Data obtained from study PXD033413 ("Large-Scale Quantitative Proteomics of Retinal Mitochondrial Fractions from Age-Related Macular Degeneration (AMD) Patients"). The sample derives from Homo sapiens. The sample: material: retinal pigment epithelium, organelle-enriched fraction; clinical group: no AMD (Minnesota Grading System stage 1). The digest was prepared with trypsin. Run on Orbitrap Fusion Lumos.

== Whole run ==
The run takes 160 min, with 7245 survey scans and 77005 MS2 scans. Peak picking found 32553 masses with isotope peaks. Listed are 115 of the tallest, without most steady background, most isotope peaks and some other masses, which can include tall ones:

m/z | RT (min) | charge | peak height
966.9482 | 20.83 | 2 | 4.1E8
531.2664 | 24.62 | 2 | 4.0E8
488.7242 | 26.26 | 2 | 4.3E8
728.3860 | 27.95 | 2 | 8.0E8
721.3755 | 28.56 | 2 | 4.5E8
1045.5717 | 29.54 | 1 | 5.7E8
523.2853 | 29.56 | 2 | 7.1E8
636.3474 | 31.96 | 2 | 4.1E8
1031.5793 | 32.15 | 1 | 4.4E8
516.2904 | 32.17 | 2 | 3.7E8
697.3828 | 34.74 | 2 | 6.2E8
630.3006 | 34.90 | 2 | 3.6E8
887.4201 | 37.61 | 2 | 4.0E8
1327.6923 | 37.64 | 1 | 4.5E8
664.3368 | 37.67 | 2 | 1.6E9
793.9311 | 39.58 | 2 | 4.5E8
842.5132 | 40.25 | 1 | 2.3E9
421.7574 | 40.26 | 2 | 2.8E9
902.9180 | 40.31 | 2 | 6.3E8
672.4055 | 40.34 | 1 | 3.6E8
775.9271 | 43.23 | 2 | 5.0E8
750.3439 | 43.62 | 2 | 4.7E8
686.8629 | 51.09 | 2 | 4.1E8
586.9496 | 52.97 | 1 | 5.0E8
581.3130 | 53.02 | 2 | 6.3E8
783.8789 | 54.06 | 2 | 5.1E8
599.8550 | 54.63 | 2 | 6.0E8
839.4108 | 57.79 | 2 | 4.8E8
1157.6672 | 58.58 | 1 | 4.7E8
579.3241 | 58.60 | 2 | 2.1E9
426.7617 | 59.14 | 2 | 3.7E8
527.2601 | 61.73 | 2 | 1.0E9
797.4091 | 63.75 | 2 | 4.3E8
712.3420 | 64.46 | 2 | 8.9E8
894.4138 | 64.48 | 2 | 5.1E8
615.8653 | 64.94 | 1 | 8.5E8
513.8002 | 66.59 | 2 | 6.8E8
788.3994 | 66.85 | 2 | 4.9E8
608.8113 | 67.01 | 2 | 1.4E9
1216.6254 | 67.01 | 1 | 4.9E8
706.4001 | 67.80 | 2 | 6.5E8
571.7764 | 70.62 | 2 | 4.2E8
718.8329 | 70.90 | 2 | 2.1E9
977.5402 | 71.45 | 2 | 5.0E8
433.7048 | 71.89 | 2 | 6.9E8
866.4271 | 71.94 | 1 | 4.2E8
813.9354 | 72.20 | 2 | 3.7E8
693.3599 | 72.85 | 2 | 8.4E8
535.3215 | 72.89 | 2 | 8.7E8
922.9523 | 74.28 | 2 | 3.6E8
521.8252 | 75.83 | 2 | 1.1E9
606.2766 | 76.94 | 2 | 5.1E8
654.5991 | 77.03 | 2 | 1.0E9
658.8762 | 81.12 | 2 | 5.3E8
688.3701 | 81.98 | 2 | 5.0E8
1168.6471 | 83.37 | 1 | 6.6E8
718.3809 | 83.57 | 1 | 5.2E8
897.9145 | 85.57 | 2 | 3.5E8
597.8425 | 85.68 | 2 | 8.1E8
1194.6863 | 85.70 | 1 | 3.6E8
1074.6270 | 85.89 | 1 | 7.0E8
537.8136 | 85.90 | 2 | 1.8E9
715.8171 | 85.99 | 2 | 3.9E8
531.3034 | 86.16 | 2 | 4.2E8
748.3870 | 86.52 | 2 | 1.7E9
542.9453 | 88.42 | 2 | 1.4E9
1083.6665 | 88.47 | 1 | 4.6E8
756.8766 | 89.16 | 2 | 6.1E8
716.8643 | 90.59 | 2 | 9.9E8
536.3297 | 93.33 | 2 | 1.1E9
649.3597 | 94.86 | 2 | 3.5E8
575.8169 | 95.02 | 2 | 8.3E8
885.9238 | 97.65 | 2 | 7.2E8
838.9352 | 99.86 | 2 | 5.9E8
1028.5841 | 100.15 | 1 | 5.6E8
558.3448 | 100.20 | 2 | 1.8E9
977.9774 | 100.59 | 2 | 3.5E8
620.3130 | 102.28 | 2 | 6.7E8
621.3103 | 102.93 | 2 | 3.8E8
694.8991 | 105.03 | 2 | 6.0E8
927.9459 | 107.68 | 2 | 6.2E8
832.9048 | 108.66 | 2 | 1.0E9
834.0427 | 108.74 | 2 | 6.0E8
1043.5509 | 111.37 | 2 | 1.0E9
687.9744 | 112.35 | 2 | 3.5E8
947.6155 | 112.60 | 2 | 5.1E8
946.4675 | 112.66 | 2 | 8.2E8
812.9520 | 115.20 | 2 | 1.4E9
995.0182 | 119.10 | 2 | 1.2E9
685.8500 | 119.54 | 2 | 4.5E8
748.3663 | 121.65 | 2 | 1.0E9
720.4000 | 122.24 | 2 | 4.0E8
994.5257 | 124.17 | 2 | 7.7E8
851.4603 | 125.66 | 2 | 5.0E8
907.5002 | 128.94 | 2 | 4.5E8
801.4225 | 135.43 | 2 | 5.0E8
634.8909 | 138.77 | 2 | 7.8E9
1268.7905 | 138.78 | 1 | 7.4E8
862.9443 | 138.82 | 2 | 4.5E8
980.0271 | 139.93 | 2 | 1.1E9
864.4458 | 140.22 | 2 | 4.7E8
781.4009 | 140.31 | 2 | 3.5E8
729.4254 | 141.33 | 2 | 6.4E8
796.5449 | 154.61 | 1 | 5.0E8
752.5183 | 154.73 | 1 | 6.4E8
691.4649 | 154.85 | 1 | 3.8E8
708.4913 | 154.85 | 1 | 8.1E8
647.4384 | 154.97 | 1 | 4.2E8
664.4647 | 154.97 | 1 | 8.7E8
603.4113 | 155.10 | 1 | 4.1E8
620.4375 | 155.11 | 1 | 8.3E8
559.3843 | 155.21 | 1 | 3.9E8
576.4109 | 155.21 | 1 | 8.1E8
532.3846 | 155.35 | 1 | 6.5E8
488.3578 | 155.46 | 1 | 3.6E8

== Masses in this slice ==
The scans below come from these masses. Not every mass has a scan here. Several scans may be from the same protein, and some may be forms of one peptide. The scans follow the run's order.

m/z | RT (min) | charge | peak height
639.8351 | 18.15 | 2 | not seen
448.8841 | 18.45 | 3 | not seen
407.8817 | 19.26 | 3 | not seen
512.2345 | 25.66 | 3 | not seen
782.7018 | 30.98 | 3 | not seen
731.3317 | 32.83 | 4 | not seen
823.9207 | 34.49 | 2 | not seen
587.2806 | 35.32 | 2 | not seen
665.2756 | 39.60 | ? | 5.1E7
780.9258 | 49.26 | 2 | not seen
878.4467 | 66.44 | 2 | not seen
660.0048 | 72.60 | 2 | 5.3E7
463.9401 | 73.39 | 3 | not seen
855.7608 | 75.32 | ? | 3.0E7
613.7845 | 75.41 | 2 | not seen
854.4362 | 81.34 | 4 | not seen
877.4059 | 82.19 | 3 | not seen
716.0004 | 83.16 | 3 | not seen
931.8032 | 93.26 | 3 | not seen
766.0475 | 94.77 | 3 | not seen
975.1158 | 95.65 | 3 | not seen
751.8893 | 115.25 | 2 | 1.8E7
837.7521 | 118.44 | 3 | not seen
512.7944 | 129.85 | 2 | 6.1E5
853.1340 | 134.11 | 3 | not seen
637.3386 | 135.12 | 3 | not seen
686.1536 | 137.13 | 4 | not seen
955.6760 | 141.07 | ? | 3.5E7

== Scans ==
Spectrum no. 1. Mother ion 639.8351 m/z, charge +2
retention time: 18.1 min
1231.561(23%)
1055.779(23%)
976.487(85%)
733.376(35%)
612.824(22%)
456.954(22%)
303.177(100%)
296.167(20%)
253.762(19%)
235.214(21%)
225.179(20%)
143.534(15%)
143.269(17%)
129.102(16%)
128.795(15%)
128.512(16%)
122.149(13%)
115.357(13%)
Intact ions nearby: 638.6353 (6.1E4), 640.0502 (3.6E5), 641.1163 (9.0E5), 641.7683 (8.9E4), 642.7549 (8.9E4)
Suggested sequence: RHIGPGDKDQR
Confidence: low, 60%
Runners-up: none in contention
Fragment assignments:
y2+: 303.18
b7+: 733.38
b9+: 976.49

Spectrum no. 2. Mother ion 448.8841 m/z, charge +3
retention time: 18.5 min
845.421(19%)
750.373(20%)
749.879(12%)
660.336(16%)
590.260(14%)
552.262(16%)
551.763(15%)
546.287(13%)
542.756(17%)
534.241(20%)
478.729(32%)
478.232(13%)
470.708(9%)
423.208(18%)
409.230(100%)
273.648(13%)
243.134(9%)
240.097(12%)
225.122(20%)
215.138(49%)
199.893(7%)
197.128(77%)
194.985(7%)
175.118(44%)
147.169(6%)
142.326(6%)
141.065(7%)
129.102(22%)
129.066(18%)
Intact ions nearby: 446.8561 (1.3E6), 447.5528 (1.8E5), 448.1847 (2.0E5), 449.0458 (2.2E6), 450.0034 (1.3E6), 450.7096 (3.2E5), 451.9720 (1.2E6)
Suggested sequence: ELEQNANHPHR
Confidence: very high, 99%
Runners-up: none in contention
Fragment assignments:
y1+: 175.12
a2+: 215.14
b2-H2O+: 225.12
b2+: 243.13
y4++: 273.65
y3+: 409.23
y7++: 423.21
y8-NH3++: 478.73
y9-H2O++: 542.76
y4+: 546.29
y9++: 551.76
y9++ isotope: 552.26
y5+: 660.34
y7+: 845.42

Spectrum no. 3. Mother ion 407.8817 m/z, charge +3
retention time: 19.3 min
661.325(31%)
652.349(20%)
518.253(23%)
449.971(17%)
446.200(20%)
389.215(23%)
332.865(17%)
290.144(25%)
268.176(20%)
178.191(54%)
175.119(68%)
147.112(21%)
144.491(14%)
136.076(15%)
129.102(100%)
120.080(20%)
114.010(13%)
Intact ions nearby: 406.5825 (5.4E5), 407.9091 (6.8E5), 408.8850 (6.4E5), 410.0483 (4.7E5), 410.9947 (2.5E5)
Suggested sequence: KRYQQEVDR
Confidence: very high, 99%
Runners-up: none in contention
Fragment assignments:
imm Y: 136.08
y1+: 175.12
b2-NH3+: 268.18
y2+: 290.14
y3+: 389.22
y4+: 518.25

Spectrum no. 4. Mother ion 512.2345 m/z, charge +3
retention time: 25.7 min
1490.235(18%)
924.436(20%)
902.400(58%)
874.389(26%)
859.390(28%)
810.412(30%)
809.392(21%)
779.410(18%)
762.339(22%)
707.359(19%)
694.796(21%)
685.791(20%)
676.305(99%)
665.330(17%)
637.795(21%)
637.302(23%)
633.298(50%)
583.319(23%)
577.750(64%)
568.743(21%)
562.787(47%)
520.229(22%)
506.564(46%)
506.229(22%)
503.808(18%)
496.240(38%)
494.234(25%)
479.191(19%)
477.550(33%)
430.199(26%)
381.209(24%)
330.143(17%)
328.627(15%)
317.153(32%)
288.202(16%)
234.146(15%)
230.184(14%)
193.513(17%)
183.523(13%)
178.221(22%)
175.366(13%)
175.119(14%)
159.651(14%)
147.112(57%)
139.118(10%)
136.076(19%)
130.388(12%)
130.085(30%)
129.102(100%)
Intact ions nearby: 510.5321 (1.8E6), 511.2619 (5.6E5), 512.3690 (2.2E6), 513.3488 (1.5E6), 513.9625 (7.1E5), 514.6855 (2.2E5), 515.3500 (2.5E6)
Suggested sequence: NFREEPEHDFSK
Confidence: very high, 99%
Runners-up: none in contention
Fragment assignments:
y1-H2O+: 129.10
y1-NH3+: 130.09
y1+: 147.11
y2+: 234.15
y5++: 317.15
b5-NH3++: 330.14
y3+: 381.21
y7++: 430.20
int PEHD: 479.19
y4+: 496.24
precursor-H2O+++: 506.23
precursor-NH3+++: 506.56
b8++: 520.23
b9-H2O++: 568.74
b9++: 577.75
y5+: 633.30
y10++: 637.30
b5+: 676.31
b11-H2O++: 685.79
b11++: 694.80
y6+: 762.34
y7+: 859.39
b7+: 902.40

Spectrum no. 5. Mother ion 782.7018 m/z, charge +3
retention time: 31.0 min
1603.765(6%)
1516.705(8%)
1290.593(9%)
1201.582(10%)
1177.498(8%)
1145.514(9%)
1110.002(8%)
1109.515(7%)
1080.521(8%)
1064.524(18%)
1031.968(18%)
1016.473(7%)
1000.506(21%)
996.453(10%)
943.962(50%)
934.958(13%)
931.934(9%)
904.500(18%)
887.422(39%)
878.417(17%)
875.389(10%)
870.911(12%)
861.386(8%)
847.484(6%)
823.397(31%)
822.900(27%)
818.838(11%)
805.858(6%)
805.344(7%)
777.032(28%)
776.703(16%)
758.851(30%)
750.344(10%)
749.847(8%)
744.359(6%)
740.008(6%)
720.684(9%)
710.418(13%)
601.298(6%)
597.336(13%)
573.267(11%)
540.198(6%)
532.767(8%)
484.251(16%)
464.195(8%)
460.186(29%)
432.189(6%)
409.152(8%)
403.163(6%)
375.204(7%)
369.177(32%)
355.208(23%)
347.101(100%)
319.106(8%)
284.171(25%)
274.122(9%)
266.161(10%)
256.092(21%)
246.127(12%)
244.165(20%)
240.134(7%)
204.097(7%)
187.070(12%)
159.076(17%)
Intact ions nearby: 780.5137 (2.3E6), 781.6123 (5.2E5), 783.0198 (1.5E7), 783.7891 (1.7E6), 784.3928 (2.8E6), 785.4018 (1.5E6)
Suggested sequence: DAC[Carbamidomethyl]IIEKGEEHC[Carbamidomethyl]GHLIEAHK
Confidence: very high, 99%
Runners-up: none in contention
Fragment assignments:
a2+: 159.08
b2+: 187.07
int C[Carbamidomethyl]I-CO: 246.13
y2-H2O+: 266.16
int C[Carbamidomethyl]I: 274.12
y2+: 284.17
a3+: 319.11
b3+: 347.10
y3+: 355.21
a4+: 432.19
b4+: 460.19
y4+: 484.25
y9++: 532.77
b5+: 573.27
y5+: 597.34
y10++: 601.30
y6+: 710.42
y18+++: 720.68
y19+++: 744.36
y13-H2O++: 749.85
y13-NH3++: 750.34
y13++: 758.85
precursor-H2O+++: 776.70
precursor-NH3+++: 777.03
b14++: 818.84
y14++: 822.90
y14++ isotope: 823.40
y7+: 847.48
b15++: 875.39
y15-H2O++: 878.42
b8+: 887.42
y8+: 904.50
b16++: 931.93
y16-H2O++: 934.96
y16++: 943.96
b17++: 996.45
y17++: 1000.51
b9+: 1016.47
b18++: 1031.97
y9+: 1064.52
y18++: 1080.52
b10+: 1145.51
y10+: 1201.58
y13+: 1516.71

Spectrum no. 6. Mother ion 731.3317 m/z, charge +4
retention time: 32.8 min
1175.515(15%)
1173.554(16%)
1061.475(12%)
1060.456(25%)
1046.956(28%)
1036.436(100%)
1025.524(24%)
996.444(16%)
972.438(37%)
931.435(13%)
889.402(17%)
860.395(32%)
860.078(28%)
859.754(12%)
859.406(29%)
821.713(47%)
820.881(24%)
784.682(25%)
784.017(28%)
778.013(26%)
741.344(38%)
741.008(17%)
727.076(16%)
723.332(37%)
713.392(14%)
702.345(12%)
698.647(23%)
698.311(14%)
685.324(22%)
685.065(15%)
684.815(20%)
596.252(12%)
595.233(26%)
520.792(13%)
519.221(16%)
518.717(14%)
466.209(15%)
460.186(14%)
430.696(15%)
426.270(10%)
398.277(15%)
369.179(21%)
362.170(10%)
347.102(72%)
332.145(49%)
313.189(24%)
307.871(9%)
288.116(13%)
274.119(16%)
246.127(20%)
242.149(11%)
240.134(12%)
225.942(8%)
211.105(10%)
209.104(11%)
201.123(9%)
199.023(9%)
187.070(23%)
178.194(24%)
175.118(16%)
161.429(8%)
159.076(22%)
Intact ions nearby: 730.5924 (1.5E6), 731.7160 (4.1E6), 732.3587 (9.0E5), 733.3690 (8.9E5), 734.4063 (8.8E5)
Relative to scan 5, this peptide measures about 576.21 Da heavier. Recurring here: scan 5's b2+, b3+, b4+ and b17++. Shifted by that mass, divided by the ion's charge: scan 5's y2+ to 860.40 (y6+ here), y3+ to 931.44 (y7+ here), y4+ to 1060.46 (y8+ here), y5+ to 1173.55 (y9+ here), y9++ to 820.88 (y13++ here).
Suggested sequence: DAC[Carbamidomethyl]IIEKGEEHC[Carbamidomethyl]GHLIEAHKEC[Carbamidomethyl]MR
Confidence: very high, 99%
Runners-up: none in contention
Fragment assignments:
a2+: 159.08
y1+: 175.12
b2+: 187.07
int AH: 209.10
int C[Carbamidomethyl]I-CO: 246.13
int C[Carbamidomethyl]I: 274.12
b3+: 347.10
y5++: 362.17
y6++: 430.70
b4+: 460.19
y7++: 466.21
y4+: 595.23
y22++++: 684.82
y22++++ isotope: 685.07
y17+++: 698.31
y17+++ isotope: 698.65
y5+: 723.33
precursor-NH3++++: 727.08
y18+++: 741.01
y18+++ isotope: 741.34
y19+++: 784.02
y13++: 820.88
y20+++: 821.71
y21+++: 859.41
y6+: 860.40
y14++: 889.40
y7+: 931.44
b17++: 996.44
y17++: 1046.96
y8+: 1060.46
y9+: 1173.55
y19++: 1175.52

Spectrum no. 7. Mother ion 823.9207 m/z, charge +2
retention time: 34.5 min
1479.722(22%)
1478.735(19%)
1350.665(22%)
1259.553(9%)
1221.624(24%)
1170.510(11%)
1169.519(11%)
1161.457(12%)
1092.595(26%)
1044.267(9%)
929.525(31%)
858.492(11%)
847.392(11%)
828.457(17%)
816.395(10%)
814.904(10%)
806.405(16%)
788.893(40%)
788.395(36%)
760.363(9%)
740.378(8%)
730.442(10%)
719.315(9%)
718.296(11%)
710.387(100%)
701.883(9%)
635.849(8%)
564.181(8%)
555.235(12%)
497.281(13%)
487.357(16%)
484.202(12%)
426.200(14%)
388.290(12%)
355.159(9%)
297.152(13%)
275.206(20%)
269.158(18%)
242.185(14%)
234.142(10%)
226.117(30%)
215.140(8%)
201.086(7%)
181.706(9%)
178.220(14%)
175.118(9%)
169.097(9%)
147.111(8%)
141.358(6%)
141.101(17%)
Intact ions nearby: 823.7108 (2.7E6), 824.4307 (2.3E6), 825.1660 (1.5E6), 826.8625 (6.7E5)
Suggested sequence: APGAEEYAQQDVLKK
Confidence: very high, 99%
Runners-up: none in contention
Fragment assignments:
a2+: 141.10
y1+: 147.11
b2+: 169.10
int AE: 201.09
b3+: 226.12
int LK: 242.19
a4+: 269.16
y2+: 275.21
b4+: 297.15
int PGAE: 355.16
y3+: 388.29
b5+: 426.20
int PGAEE: 484.20
y4+: 487.36
b6+: 555.24
b7+: 718.30
y6+: 730.44
y14++: 788.40
y14++ isotope: 788.89
precursor-H2O++: 814.90
y7+: 858.49
y8+: 929.53
y9+: 1092.60
y10+: 1221.62
b12+: 1259.55
y11+: 1350.67
y13+: 1478.74

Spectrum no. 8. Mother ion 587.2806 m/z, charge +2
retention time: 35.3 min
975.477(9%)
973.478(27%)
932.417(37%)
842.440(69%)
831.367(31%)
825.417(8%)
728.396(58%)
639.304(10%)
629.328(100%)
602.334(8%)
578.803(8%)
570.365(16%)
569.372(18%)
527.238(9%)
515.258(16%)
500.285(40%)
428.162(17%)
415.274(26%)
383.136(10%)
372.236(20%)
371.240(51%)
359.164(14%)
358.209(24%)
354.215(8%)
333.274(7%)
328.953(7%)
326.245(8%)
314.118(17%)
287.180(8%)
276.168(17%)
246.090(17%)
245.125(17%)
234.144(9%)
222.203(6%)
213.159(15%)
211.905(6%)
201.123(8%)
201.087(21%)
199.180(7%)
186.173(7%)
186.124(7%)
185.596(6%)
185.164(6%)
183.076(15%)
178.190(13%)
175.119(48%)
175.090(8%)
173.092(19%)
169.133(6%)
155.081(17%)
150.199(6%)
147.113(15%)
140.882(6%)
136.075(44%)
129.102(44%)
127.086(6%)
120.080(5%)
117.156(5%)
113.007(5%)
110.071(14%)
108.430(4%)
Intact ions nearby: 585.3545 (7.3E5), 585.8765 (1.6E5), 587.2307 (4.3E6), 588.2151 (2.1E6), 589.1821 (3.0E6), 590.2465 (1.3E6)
Suggested sequence: EAMNVEEPVR
Confidence: very high, 99%
Runners-up: none in contention
Fragment assignments:
a2+: 173.09
y1+: 175.12
b2-H2O+: 183.08
b2+: 201.09
int MN: 246.09
b3-H2O+: 314.12
y3-NH3+: 354.22
y3+: 371.24
b4-H2O+: 428.16
y4+: 500.29
y5+: 629.33
y6+: 728.40
y7-NH3+: 825.42
y7+: 842.44
y8+: 973.48

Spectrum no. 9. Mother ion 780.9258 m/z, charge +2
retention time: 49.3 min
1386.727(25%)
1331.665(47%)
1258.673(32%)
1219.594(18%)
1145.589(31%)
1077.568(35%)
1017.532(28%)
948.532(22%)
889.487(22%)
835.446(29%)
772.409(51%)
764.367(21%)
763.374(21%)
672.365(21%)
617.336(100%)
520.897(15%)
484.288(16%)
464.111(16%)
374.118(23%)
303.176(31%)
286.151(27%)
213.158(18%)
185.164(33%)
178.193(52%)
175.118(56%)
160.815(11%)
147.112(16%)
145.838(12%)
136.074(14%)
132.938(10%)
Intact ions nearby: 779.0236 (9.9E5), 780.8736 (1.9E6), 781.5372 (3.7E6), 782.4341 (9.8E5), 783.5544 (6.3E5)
Suggested sequence: VIDRELYQQLQR
Confidence: very high, 99%
Runners-up: none in contention
Fragment assignments:
imm Y: 136.07
y1+: 175.12
a2+: 185.16
b2+: 213.16
y2-NH3+: 286.15
y2+: 303.18
b4+: 484.29
y9++: 617.34
precursor-NH3++: 772.41
y6+: 835.45
y7+: 948.53
b8+: 1017.53
y8+: 1077.57
b9+: 1145.59
b10+: 1258.67
y10-NH3+: 1331.67
b11+: 1386.73

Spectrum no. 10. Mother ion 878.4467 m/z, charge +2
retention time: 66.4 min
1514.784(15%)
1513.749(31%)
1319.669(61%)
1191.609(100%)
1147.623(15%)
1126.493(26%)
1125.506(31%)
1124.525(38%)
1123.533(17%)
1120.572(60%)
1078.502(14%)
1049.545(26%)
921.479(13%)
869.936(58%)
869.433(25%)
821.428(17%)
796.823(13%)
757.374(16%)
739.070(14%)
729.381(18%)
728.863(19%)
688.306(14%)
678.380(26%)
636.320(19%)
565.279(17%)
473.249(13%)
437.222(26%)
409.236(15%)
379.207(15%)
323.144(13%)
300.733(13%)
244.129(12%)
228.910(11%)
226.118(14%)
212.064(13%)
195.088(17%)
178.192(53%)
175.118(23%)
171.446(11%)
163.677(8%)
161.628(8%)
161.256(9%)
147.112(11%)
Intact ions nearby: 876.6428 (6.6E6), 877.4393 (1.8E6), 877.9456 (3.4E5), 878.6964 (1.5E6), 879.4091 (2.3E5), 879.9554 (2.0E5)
Suggested sequence: NKGHQAAEIEWLGFR
Confidence: very high, 99%
Runners-up: none in contention
Fragment assignments:
y1+: 175.12
int GH: 195.09
b2-NH3+: 226.12
int GHQ: 323.14
y3+: 379.21
b4+: 437.22
b5+: 565.28
b6+: 636.32
y5+: 678.38
y12++: 728.86
y13++: 757.37
y14++: 821.43
precursor-H2O++: 869.43
precursor-NH3++: 869.94
y8+: 1049.55
b10+: 1078.50
y9+: 1120.57
y10+: 1191.61
y11+: 1319.67
y13+: 1513.75

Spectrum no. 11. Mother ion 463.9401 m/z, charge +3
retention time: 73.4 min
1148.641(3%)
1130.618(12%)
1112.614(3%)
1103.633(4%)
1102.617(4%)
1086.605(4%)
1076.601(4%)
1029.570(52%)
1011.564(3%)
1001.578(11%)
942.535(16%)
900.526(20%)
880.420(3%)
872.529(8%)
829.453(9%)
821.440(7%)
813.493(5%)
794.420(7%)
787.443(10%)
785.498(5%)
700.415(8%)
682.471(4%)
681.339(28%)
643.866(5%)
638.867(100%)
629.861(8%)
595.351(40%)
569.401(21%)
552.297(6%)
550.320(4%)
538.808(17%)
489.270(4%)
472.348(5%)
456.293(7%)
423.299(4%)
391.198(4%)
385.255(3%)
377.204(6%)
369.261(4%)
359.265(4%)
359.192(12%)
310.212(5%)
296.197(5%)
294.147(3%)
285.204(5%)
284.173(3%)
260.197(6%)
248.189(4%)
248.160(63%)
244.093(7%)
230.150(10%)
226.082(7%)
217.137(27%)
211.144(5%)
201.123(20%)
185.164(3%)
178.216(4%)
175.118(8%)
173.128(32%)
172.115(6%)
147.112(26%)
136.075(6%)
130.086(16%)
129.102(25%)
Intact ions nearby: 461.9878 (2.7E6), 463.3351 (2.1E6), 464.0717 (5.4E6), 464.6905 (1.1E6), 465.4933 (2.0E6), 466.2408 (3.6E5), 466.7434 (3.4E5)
Suggested sequence: ISIVRPFSIETK
Confidence: very high, 99%
Runners-up: none in contention
Fragment assignments:
y1-H2O+: 129.10
y1-NH3+: 130.09
y1+: 147.11
a2+: 173.13
b2+: 201.12
y2-H2O+: 230.15
y2+: 248.16
b3-H2O+: 296.20
y3-H2O+: 359.19
int IVR: 369.26
y3+: 377.20
int SIVR: 456.29
y8++: 489.27
y9++: 538.81
y10++: 595.35
y11-H2O++: 629.86
y11++: 638.87
a7+: 785.50
b7+: 813.49
y7+: 821.44
a8+: 872.53
b8+: 900.53
y9+: 1076.60

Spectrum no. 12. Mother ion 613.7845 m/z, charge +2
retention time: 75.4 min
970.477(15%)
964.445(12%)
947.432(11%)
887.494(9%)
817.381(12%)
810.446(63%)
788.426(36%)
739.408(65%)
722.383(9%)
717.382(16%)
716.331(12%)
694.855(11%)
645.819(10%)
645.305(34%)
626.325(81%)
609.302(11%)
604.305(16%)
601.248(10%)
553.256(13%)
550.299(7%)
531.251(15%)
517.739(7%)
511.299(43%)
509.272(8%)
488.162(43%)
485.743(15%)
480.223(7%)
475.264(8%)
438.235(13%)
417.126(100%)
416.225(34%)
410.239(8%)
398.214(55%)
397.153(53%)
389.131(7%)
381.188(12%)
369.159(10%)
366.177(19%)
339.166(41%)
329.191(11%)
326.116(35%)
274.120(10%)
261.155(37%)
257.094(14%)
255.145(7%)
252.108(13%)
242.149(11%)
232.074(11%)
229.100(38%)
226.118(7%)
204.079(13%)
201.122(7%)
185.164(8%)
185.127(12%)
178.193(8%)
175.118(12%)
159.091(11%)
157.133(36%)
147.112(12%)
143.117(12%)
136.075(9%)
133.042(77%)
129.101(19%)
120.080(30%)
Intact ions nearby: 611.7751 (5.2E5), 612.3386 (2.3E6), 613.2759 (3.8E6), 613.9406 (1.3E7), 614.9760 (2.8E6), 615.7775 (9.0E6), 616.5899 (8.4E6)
Suggested sequence: C[Pyro-carbamidomethyl]LC[Carbamidomethyl]AIDIHNK
Confidence: moderate, 75%
Runners-up: none in contention
Fragment assignments:
y1-H2O+: 129.10
imm C(cam): 133.04
y1+: 147.11
int AI-CO: 157.13
int AI: 185.13
int C[Carbamidomethyl]A-CO: 204.08
a2+: 229.10
int C[Carbamidomethyl]A: 232.07
int HN: 252.11
b2+: 257.09
y2+: 261.16
int LC[Carbamidomethyl]: 274.12
int DIH: 366.18
y3-NH3+: 381.19
a3+: 389.13
y3+: 398.21
b3+: 417.13
int DIHN: 480.22
y8++: 485.74
b4+: 488.16
y4+: 511.30
b5+: 601.25
y5-NH3+: 609.30
y5+: 626.33
y6-NH3+: 722.38
y6+: 739.41
y7+: 810.45
y8+: 970.48

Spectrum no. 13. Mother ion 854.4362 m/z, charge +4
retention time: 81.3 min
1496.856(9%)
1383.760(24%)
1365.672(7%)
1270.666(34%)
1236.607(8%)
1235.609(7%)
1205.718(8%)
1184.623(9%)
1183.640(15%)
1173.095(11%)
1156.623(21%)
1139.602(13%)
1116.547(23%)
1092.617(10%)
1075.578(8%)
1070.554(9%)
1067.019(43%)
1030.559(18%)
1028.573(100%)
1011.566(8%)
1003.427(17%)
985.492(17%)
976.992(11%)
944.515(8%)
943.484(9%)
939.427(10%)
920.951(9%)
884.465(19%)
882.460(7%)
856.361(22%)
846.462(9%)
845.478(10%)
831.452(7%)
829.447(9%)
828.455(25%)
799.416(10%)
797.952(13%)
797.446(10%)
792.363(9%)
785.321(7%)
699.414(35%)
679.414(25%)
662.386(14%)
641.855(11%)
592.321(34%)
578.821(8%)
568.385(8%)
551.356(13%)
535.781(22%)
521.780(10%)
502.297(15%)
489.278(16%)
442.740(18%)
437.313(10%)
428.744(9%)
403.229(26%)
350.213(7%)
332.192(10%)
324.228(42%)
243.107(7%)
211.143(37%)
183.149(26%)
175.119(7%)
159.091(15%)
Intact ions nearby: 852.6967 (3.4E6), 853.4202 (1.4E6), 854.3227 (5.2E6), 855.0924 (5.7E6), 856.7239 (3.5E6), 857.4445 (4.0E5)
Suggested sequence: GTGLHRYVWLVYEQDRPLKC[Carbamidomethyl]DEPILSNR
Confidence: high, 90%
Runners-up: none in contention
Fragment assignments:
imm W: 159.09
y1+: 175.12
y6++: 350.21
b8++: 442.74
y4+: 489.28
b9++: 535.78
b10++: 592.32
b11++: 641.86
y6+: 699.41
y13++: 799.42
y7+: 828.46
b8+: 884.47
y8+: 943.48
y16++: 985.49
y17++: 1067.02
b9+: 1070.55
y18++: 1116.55
b19++: 1156.62
y19++: 1173.10
b10+: 1183.64
Apparently also in the isolation window: LPILNQPSTQIVANAK, charge 2, m/z 853.99; its peaks: b2+ 211.14, b3+ 324.23, y3+ 332.19, y4+ 403.23, b4+ 437.31, y5+ 502.30, b5+ 551.36, b6+ 679.41, y10+ 1028.57, y12+ 1270.67, y13+ 1383.76

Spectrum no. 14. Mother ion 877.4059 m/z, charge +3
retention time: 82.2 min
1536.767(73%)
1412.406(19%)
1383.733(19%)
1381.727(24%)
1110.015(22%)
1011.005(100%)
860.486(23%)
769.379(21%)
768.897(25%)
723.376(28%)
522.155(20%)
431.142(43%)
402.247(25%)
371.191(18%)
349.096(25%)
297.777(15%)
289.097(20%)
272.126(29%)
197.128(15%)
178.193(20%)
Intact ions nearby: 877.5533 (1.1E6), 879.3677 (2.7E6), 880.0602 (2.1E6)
Suggested sequence: not identified

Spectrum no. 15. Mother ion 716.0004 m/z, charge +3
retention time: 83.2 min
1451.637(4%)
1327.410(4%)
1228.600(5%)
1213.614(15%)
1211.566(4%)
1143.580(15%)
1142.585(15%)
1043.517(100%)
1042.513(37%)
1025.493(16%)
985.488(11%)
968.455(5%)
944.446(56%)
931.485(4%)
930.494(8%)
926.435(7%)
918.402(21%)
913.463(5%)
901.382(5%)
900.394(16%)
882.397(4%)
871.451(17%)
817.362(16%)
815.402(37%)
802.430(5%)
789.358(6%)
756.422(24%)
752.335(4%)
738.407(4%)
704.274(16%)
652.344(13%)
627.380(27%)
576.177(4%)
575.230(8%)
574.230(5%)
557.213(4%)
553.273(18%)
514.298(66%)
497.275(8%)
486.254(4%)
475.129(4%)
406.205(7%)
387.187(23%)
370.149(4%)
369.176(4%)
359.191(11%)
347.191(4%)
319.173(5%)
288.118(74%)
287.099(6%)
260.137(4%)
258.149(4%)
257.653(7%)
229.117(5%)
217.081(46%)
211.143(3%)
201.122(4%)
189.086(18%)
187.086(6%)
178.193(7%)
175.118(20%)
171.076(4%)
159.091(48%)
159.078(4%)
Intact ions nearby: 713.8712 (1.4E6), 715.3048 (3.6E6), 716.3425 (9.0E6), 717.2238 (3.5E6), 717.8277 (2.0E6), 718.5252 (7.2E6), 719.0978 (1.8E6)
Suggested sequence: KTDDDEITWGNDELPIER
Confidence: very high, 99%
Runners-up: none in contention
Fragment assignments:
imm W: 159.09
y1+: 175.12
int LP: 211.14
y4++: 257.65
int GND: 287.10
b5++: 288.12
int DDDE: 475.13
y4-NH3+: 497.28
y4+: 514.30
b5-H2O+: 557.21
b5+: 575.23
y5+: 627.38
b6+: 704.27
y6-H2O+: 738.41
y6+: 756.42
a7+: 789.36
b7+: 817.36
y7+: 871.45
b8-H2O+: 900.39
b8-NH3+: 901.38
b8+: 918.40
y8+: 985.49
y9-NH3+: 1025.49
y9+: 1042.51
y10-NH3+: 1211.57
y10+: 1228.60
Apparently also in the isolation window: SEAVVEYVFSGSR, charge 2, m/z 715.35; its peaks: b2+ 217.08, y3+ 319.17, b4+ 387.19, y4+ 406.21, b5+ 486.25, y5+ 553.27, y6+ 652.34, y7+ 815.40, y8+ 944.45, y9+ 1043.52, y10+ 1142.59, y11+ 1213.61

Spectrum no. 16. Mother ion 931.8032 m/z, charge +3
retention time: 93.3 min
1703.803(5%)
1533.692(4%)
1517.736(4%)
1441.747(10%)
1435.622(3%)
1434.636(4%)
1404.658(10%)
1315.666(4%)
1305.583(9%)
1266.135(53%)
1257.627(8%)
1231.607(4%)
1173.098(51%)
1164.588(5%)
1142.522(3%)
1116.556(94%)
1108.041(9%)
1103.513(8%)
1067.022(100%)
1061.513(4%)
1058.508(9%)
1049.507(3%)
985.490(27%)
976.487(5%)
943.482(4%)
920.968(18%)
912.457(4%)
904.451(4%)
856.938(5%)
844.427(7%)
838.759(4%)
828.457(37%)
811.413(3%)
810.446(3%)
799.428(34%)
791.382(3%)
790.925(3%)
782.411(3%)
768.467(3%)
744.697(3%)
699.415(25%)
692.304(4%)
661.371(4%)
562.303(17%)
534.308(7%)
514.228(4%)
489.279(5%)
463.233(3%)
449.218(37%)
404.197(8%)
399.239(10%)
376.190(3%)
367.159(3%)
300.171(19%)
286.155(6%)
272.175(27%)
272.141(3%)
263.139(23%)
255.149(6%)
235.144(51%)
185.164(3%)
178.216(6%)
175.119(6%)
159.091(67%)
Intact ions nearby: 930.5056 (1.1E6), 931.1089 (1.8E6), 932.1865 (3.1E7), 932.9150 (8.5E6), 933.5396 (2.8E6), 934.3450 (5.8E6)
Against scan 13, this peptide measures about 621.33 Da lighter. The peaks in common include that scan's y6+, y7+, y8+, y13++, y16++, y17++, y18++ and y19++. Moved by the same mass: scan 13's b8+ to 263.14 (b2+ here), b9+ to 449.22 (b3+ here), b10+ to 562.30 (b4+ here).
Suggested sequence: YVWLVYEQDRPLKC[Carbamidomethyl]DEPILSNR
Confidence: very high, 99%
Runners-up: none in contention
Fragment assignments:
imm W: 159.09
y1+: 175.12
a2+: 235.14
b2+: 263.14
int WL-CO: 272.18
int VW: 286.16
int WL: 300.17
y3+: 376.19
int VWL: 399.24
b3+: 449.22
y4+: 489.28
a4+: 534.31
b4+: 562.30
b5+: 661.37
y6+: 699.42
y13++: 799.43
y7-H2O+: 810.45
y7+: 828.46
y20+++: 844.43
y14++: 856.94
y15-NH3++: 912.46
y15++: 920.97
y8+: 943.48
y16-H2O++: 976.49
y16++: 985.49
y17-NH3++: 1058.51
y17++: 1067.02
y9+: 1103.51
y18-NH3++: 1108.04
y18++: 1116.56
y19-NH3++: 1164.59
y19++: 1173.10
y10+: 1231.61
y20-NH3++: 1257.63
y20++: 1266.14
y21++: 1315.67
y12+: 1441.75

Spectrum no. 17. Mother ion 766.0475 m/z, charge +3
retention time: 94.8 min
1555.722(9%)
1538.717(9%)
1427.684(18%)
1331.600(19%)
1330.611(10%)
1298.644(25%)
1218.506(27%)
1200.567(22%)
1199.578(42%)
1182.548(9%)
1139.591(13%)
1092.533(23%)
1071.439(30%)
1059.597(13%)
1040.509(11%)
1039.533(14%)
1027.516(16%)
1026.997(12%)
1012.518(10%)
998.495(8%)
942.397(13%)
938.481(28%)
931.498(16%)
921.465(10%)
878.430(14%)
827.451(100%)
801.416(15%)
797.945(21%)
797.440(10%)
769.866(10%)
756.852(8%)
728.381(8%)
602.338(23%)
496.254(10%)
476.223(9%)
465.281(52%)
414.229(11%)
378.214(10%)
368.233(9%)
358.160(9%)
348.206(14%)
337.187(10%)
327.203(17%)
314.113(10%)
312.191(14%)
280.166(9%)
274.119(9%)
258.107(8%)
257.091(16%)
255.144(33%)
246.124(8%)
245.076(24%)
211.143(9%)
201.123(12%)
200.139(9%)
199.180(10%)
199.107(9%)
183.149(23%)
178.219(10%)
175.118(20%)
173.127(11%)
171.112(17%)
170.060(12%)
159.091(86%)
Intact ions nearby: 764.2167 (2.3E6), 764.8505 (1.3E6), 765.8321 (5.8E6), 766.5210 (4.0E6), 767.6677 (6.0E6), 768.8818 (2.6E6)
Suggested sequence: WSGPLSLQEVDEQPQHPLHV
Confidence: very high, 99%
Runners-up: none in contention
Fragment assignments:
imm W: 159.09
int LS-CO: 173.13
int PL-CO: 183.15
int LS: 201.12
int PL: 211.14
int DE: 245.08
a2+: 246.12
y2+: 255.14
int QE: 258.11
b2+: 274.12
y3+: 368.23
y7++: 414.23
y4+: 465.28
y5+: 602.34
y13-NH3++: 769.87
y7+: 827.45
y15++: 878.43
y8-NH3+: 938.48
b9+: 998.50
y10-NH3+: 1182.55
y10+: 1199.58
y11+: 1298.64
y12+: 1427.68
y13-NH3+: 1538.72

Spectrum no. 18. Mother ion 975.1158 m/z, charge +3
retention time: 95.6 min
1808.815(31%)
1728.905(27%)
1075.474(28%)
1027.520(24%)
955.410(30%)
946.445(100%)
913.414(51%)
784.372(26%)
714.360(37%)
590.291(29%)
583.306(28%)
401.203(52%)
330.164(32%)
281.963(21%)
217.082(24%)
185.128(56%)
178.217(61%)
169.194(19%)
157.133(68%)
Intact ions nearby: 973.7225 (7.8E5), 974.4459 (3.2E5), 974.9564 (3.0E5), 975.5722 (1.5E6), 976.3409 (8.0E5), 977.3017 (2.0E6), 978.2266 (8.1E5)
Suggested sequence: AITDLSLQ[Deamidated]ETSADEMTFREGHQWEK
Confidence: low, 55%
Runners-up: none in contention
Fragment assignments:
a2+: 157.13
b2+: 185.13
int TD: 217.08
int ITD: 330.16
b4+: 401.20
b6-H2O+: 583.31
y4+: 590.29
y6+: 784.37
y7+: 913.41

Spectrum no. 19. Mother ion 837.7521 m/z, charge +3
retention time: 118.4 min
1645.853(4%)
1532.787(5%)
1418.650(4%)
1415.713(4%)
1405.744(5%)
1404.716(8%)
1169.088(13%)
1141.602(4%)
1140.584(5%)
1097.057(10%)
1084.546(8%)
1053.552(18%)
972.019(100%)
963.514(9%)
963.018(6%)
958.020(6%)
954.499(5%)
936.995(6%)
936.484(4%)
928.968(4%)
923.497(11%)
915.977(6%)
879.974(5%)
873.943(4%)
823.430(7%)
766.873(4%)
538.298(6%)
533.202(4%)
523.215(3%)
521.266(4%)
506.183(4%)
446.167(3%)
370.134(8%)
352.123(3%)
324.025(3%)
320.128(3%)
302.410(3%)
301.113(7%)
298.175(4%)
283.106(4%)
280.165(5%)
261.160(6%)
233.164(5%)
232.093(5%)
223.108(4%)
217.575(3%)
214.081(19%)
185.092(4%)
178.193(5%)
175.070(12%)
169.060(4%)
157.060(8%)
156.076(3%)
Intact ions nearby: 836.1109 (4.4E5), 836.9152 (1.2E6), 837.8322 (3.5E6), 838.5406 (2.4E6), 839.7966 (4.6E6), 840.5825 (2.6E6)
Suggested sequence: YEIM[Oxidation]LSLQN[Ammonia-loss]ILNGLGAAAAPC[Carbamidomethyl]HR
Confidence: very low, 15%
Runners-up: YEIM[Oxidation]LSLQNILN[Ammonia-loss]GLGAAAAPC[Carbamidomethyl]HR [very low, 15%]; YEIM[Oxidation]LSLQ[Ammonia-loss]NILNGLGAAAAPC[Carbamidomethyl]HR [very low, 10%]
The doubt is over which residue is modified.
Fragment assignments for the first candidate:
y16++: 823.43
y17++: 879.97
y18++: 923.50
y20++: 1053.55
b22++: 1169.09
y16+: 1645.85

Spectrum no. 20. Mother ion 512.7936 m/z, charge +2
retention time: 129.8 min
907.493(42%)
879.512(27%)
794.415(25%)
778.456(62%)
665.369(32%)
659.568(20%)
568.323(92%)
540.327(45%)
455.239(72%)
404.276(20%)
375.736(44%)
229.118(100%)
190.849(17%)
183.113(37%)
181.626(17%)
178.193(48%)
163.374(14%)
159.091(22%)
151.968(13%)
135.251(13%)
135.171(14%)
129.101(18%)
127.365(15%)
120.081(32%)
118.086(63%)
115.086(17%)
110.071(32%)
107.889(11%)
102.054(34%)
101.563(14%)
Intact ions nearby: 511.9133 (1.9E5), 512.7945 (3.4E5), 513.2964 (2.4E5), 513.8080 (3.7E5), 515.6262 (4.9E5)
Suggested sequence: LGFHLPLEV
Confidence: very high, 99%
Runners-up: none in contention
Fragment assignments:
imm E: 102.05
imm H: 110.07
y1+: 118.09
imm F: 120.08
y2-H2O+: 229.12
b4+: 455.24
a5+: 540.33
b5+: 568.32
b6+: 665.37
b7+: 778.46
b8+: 907.49

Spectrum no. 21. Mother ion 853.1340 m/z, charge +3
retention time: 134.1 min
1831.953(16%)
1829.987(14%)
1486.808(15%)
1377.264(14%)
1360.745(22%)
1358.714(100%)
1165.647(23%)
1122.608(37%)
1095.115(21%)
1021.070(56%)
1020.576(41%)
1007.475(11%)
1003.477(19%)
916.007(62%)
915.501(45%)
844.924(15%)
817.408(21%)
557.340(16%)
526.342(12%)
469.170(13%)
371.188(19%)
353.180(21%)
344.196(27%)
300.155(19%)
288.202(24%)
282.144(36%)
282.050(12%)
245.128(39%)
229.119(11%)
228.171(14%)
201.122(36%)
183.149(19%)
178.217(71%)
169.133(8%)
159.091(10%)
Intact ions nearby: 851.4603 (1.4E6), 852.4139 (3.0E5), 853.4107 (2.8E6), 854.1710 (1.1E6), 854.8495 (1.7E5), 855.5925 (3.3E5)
Suggested sequence: EVAAFPLPFVKPENKFWPTIAR
Confidence: high, 90%
Runners-up: none in contention
Fragment assignments:
imm W: 159.09
a2+: 201.12
int VK: 228.17
b2+: 229.12
int FP: 245.13
b3-H2O+: 282.14
b3+: 300.16
int PFV: 344.20
b4-H2O+: 353.18
b4+: 371.19
y5+: 557.34
y15++: 915.50
y15++ isotope: 916.01
y17++: 1020.58
y17++ isotope: 1021.07
y11+: 1358.71
y12+: 1486.81
y15+: 1829.99

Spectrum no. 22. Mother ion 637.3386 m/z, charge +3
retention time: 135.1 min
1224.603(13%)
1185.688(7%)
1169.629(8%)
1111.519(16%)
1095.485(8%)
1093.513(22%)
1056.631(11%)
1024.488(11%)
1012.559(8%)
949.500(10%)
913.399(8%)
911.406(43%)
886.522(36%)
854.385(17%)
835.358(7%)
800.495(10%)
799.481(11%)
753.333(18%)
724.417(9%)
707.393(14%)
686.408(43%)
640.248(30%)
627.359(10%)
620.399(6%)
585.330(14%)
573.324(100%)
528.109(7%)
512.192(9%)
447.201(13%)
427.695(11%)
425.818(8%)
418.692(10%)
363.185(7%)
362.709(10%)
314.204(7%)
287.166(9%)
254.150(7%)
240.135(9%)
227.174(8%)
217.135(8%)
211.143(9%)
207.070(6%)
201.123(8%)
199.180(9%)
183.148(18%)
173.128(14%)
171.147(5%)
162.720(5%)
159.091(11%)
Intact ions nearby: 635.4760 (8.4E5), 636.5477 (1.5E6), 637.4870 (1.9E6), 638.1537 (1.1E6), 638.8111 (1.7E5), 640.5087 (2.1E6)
Suggested sequence: C[Pyro-carbamidomethyl]RPDQLTGLSLLPLSEK
Confidence: moderate, 70%
Runners-up: none in contention
Fragment assignments:
int LS-CO: 173.13
int LP-CO: 183.15
int LL-CO: 199.18
int LS: 201.12
int LP: 211.14
int LL: 227.17
y5++: 287.17
y3+: 363.19
b7-H2O++: 418.69
b7++: 427.70
b8-H2O++: 447.20
b4+: 512.19
y5+: 573.32
b5+: 640.25
y6+: 686.41
b6+: 753.33
b7+: 854.39
y8+: 886.52
b8+: 911.41
b9+: 1024.49
y10+: 1056.63
b10-H2O+: 1093.51
b10+: 1111.52
b11+: 1224.60

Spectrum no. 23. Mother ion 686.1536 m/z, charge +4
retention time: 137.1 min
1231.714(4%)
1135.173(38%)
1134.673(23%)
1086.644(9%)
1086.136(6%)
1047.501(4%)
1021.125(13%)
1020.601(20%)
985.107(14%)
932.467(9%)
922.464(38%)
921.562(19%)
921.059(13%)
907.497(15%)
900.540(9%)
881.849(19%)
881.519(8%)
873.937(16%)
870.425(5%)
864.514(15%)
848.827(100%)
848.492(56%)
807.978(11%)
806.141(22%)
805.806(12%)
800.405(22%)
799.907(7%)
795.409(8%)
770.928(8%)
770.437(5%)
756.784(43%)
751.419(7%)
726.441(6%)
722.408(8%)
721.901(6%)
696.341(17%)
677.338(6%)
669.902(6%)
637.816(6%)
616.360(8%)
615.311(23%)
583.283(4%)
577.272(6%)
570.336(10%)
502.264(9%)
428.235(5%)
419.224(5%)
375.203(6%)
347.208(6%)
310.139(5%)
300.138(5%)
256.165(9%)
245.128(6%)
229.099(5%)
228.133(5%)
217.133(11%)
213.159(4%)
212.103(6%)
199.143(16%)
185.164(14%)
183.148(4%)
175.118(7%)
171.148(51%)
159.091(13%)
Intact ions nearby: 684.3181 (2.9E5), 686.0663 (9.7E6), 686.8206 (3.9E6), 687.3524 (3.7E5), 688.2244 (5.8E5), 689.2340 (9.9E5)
Suggested sequence: VVGAFPMAKLLYLGIRQVSKPLANR
Confidence: very high, 99%
Runners-up: none in contention
Fragment assignments:
a2+: 171.15
y1+: 175.12
b2+: 199.14
int FP-CO: 217.13
int QV: 228.13
int PM: 229.10
int FP: 245.13
b3+: 256.17
int PMA: 300.14
int VGAF: 375.20
int PMAK: 428.24
y5+: 570.34
y12++: 669.90
b14-NH3++: 722.41
y13++: 726.44
y20+++: 756.78
y21+++: 805.81
y21+++ isotope: 806.14
y14++: 807.98
y23+++: 848.49
y23+++ isotope: 848.83
y15++: 864.51
y24+++: 881.52
y24+++ isotope: 881.85
y16++: 921.06
y16++ isotope: 921.56
y17++: 985.11
y19++: 1086.14
b20++: 1086.64
y20++: 1134.67
b21++: 1135.17

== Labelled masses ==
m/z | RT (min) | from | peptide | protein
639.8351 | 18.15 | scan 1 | RHIGPGDKDQR (uncertain) | GLDC, if the peptide is right
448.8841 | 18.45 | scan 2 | ELEQNANHPHR | BAG5
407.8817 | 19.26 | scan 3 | KRYQQEVDR | KIF5B (or a close relative)
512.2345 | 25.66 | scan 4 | NFREEPEHDFSK | TACC1
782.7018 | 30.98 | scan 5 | DAC[Carbamidomethyl]IIEKGEEHC[Carbamidomethyl]GHLIEAHK | COX17
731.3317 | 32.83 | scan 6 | DAC[Carbamidomethyl]IIEKGEEHC[Carbamidomethyl]GHLIEAHKEC[Carbamidomethyl]MR | COX17
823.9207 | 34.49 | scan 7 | APGAEEYAQQDVLKK | CNP
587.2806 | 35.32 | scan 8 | EAMNVEEPVR | PTPN13
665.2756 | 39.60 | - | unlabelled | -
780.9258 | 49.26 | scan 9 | VIDRELYQQLQR | PLEC
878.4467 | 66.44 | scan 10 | NKGHQAAEIEWLGFR | ERMN
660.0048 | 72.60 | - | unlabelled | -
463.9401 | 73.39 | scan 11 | ISIVRPFSIETK | TACC1
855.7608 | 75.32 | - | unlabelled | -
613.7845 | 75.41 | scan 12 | C[Pyro-carbamidomethyl]LC[Carbamidomethyl]AIDIHNK (uncertain) | ERG28, if the peptide is right
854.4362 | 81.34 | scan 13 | GTGLHRYVWLVYEQDRPLKC[Carbamidomethyl]DEPILSNR | PEBP1
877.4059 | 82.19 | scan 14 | unlabelled | -
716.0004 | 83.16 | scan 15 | KTDDDEITWGNDELPIER | PTPN13
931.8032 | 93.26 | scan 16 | YVWLVYEQDRPLKC[Carbamidomethyl]DEPILSNR | PEBP1
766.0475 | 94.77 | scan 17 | WSGPLSLQEVDEQPQHPLHV | PEBP1
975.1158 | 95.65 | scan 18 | AITDLSLQ[Deamidated]ETSADEMTFREGHQWEK (uncertain) | ERMN, if the peptide is right
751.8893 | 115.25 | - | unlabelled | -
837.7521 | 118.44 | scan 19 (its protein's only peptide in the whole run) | YEIM[Oxidation]LSLQN[Ammonia-loss]ILNGLGAAAAPC[Carbamidomethyl]HR (only a guess) | HEATR5A, if the peptide is right (rests on one peptide)
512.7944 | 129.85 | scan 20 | LGFHLPLEV | PLEC
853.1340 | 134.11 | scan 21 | EVAAFPLPFVKPENKFWPTIAR | GLDC
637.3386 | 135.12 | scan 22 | C[Pyro-carbamidomethyl]RPDQLTGLSLLPLSEK (uncertain) | PLEC, if the peptide is right
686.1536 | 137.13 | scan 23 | VVGAFPMAKLLYLGIRQVSKPLANR | OPA3
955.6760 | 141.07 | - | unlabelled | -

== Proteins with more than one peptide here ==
- Scans 4 and 11: 2 peptides of Transforming acidic coiled-coil-containing protein 1 (TACC1, O75410). These scans cover residues 134-157 of its 805 residues.
- Scans 5 and 6: 2 peptides of Cytochrome c oxidase copper chaperone (COX17, Q14061). These scans cover residues 34-57 of its 63 residues.
- Scans 8 and 15: 2 peptides of Tyrosine-protein phosphatase non-receptor type 13 (PTPN13, Q12923). These scans cover residues 393-402 and 2143-2160 of its 2485 residues.
- Scans 9 and 20: 2 peptides of Plectin (PLEC, Q15149). These scans cover residues 3128-3139 and 3951-3959 of its 4684 residues. Scan 22 may belong here too.
- Scans 13, 16 and 17: 3 peptides of Phosphatidylethanolamine-binding protein 1 (PEBP1, P30086). These scans cover residues 8-27 and 114-141 of its 187 residues.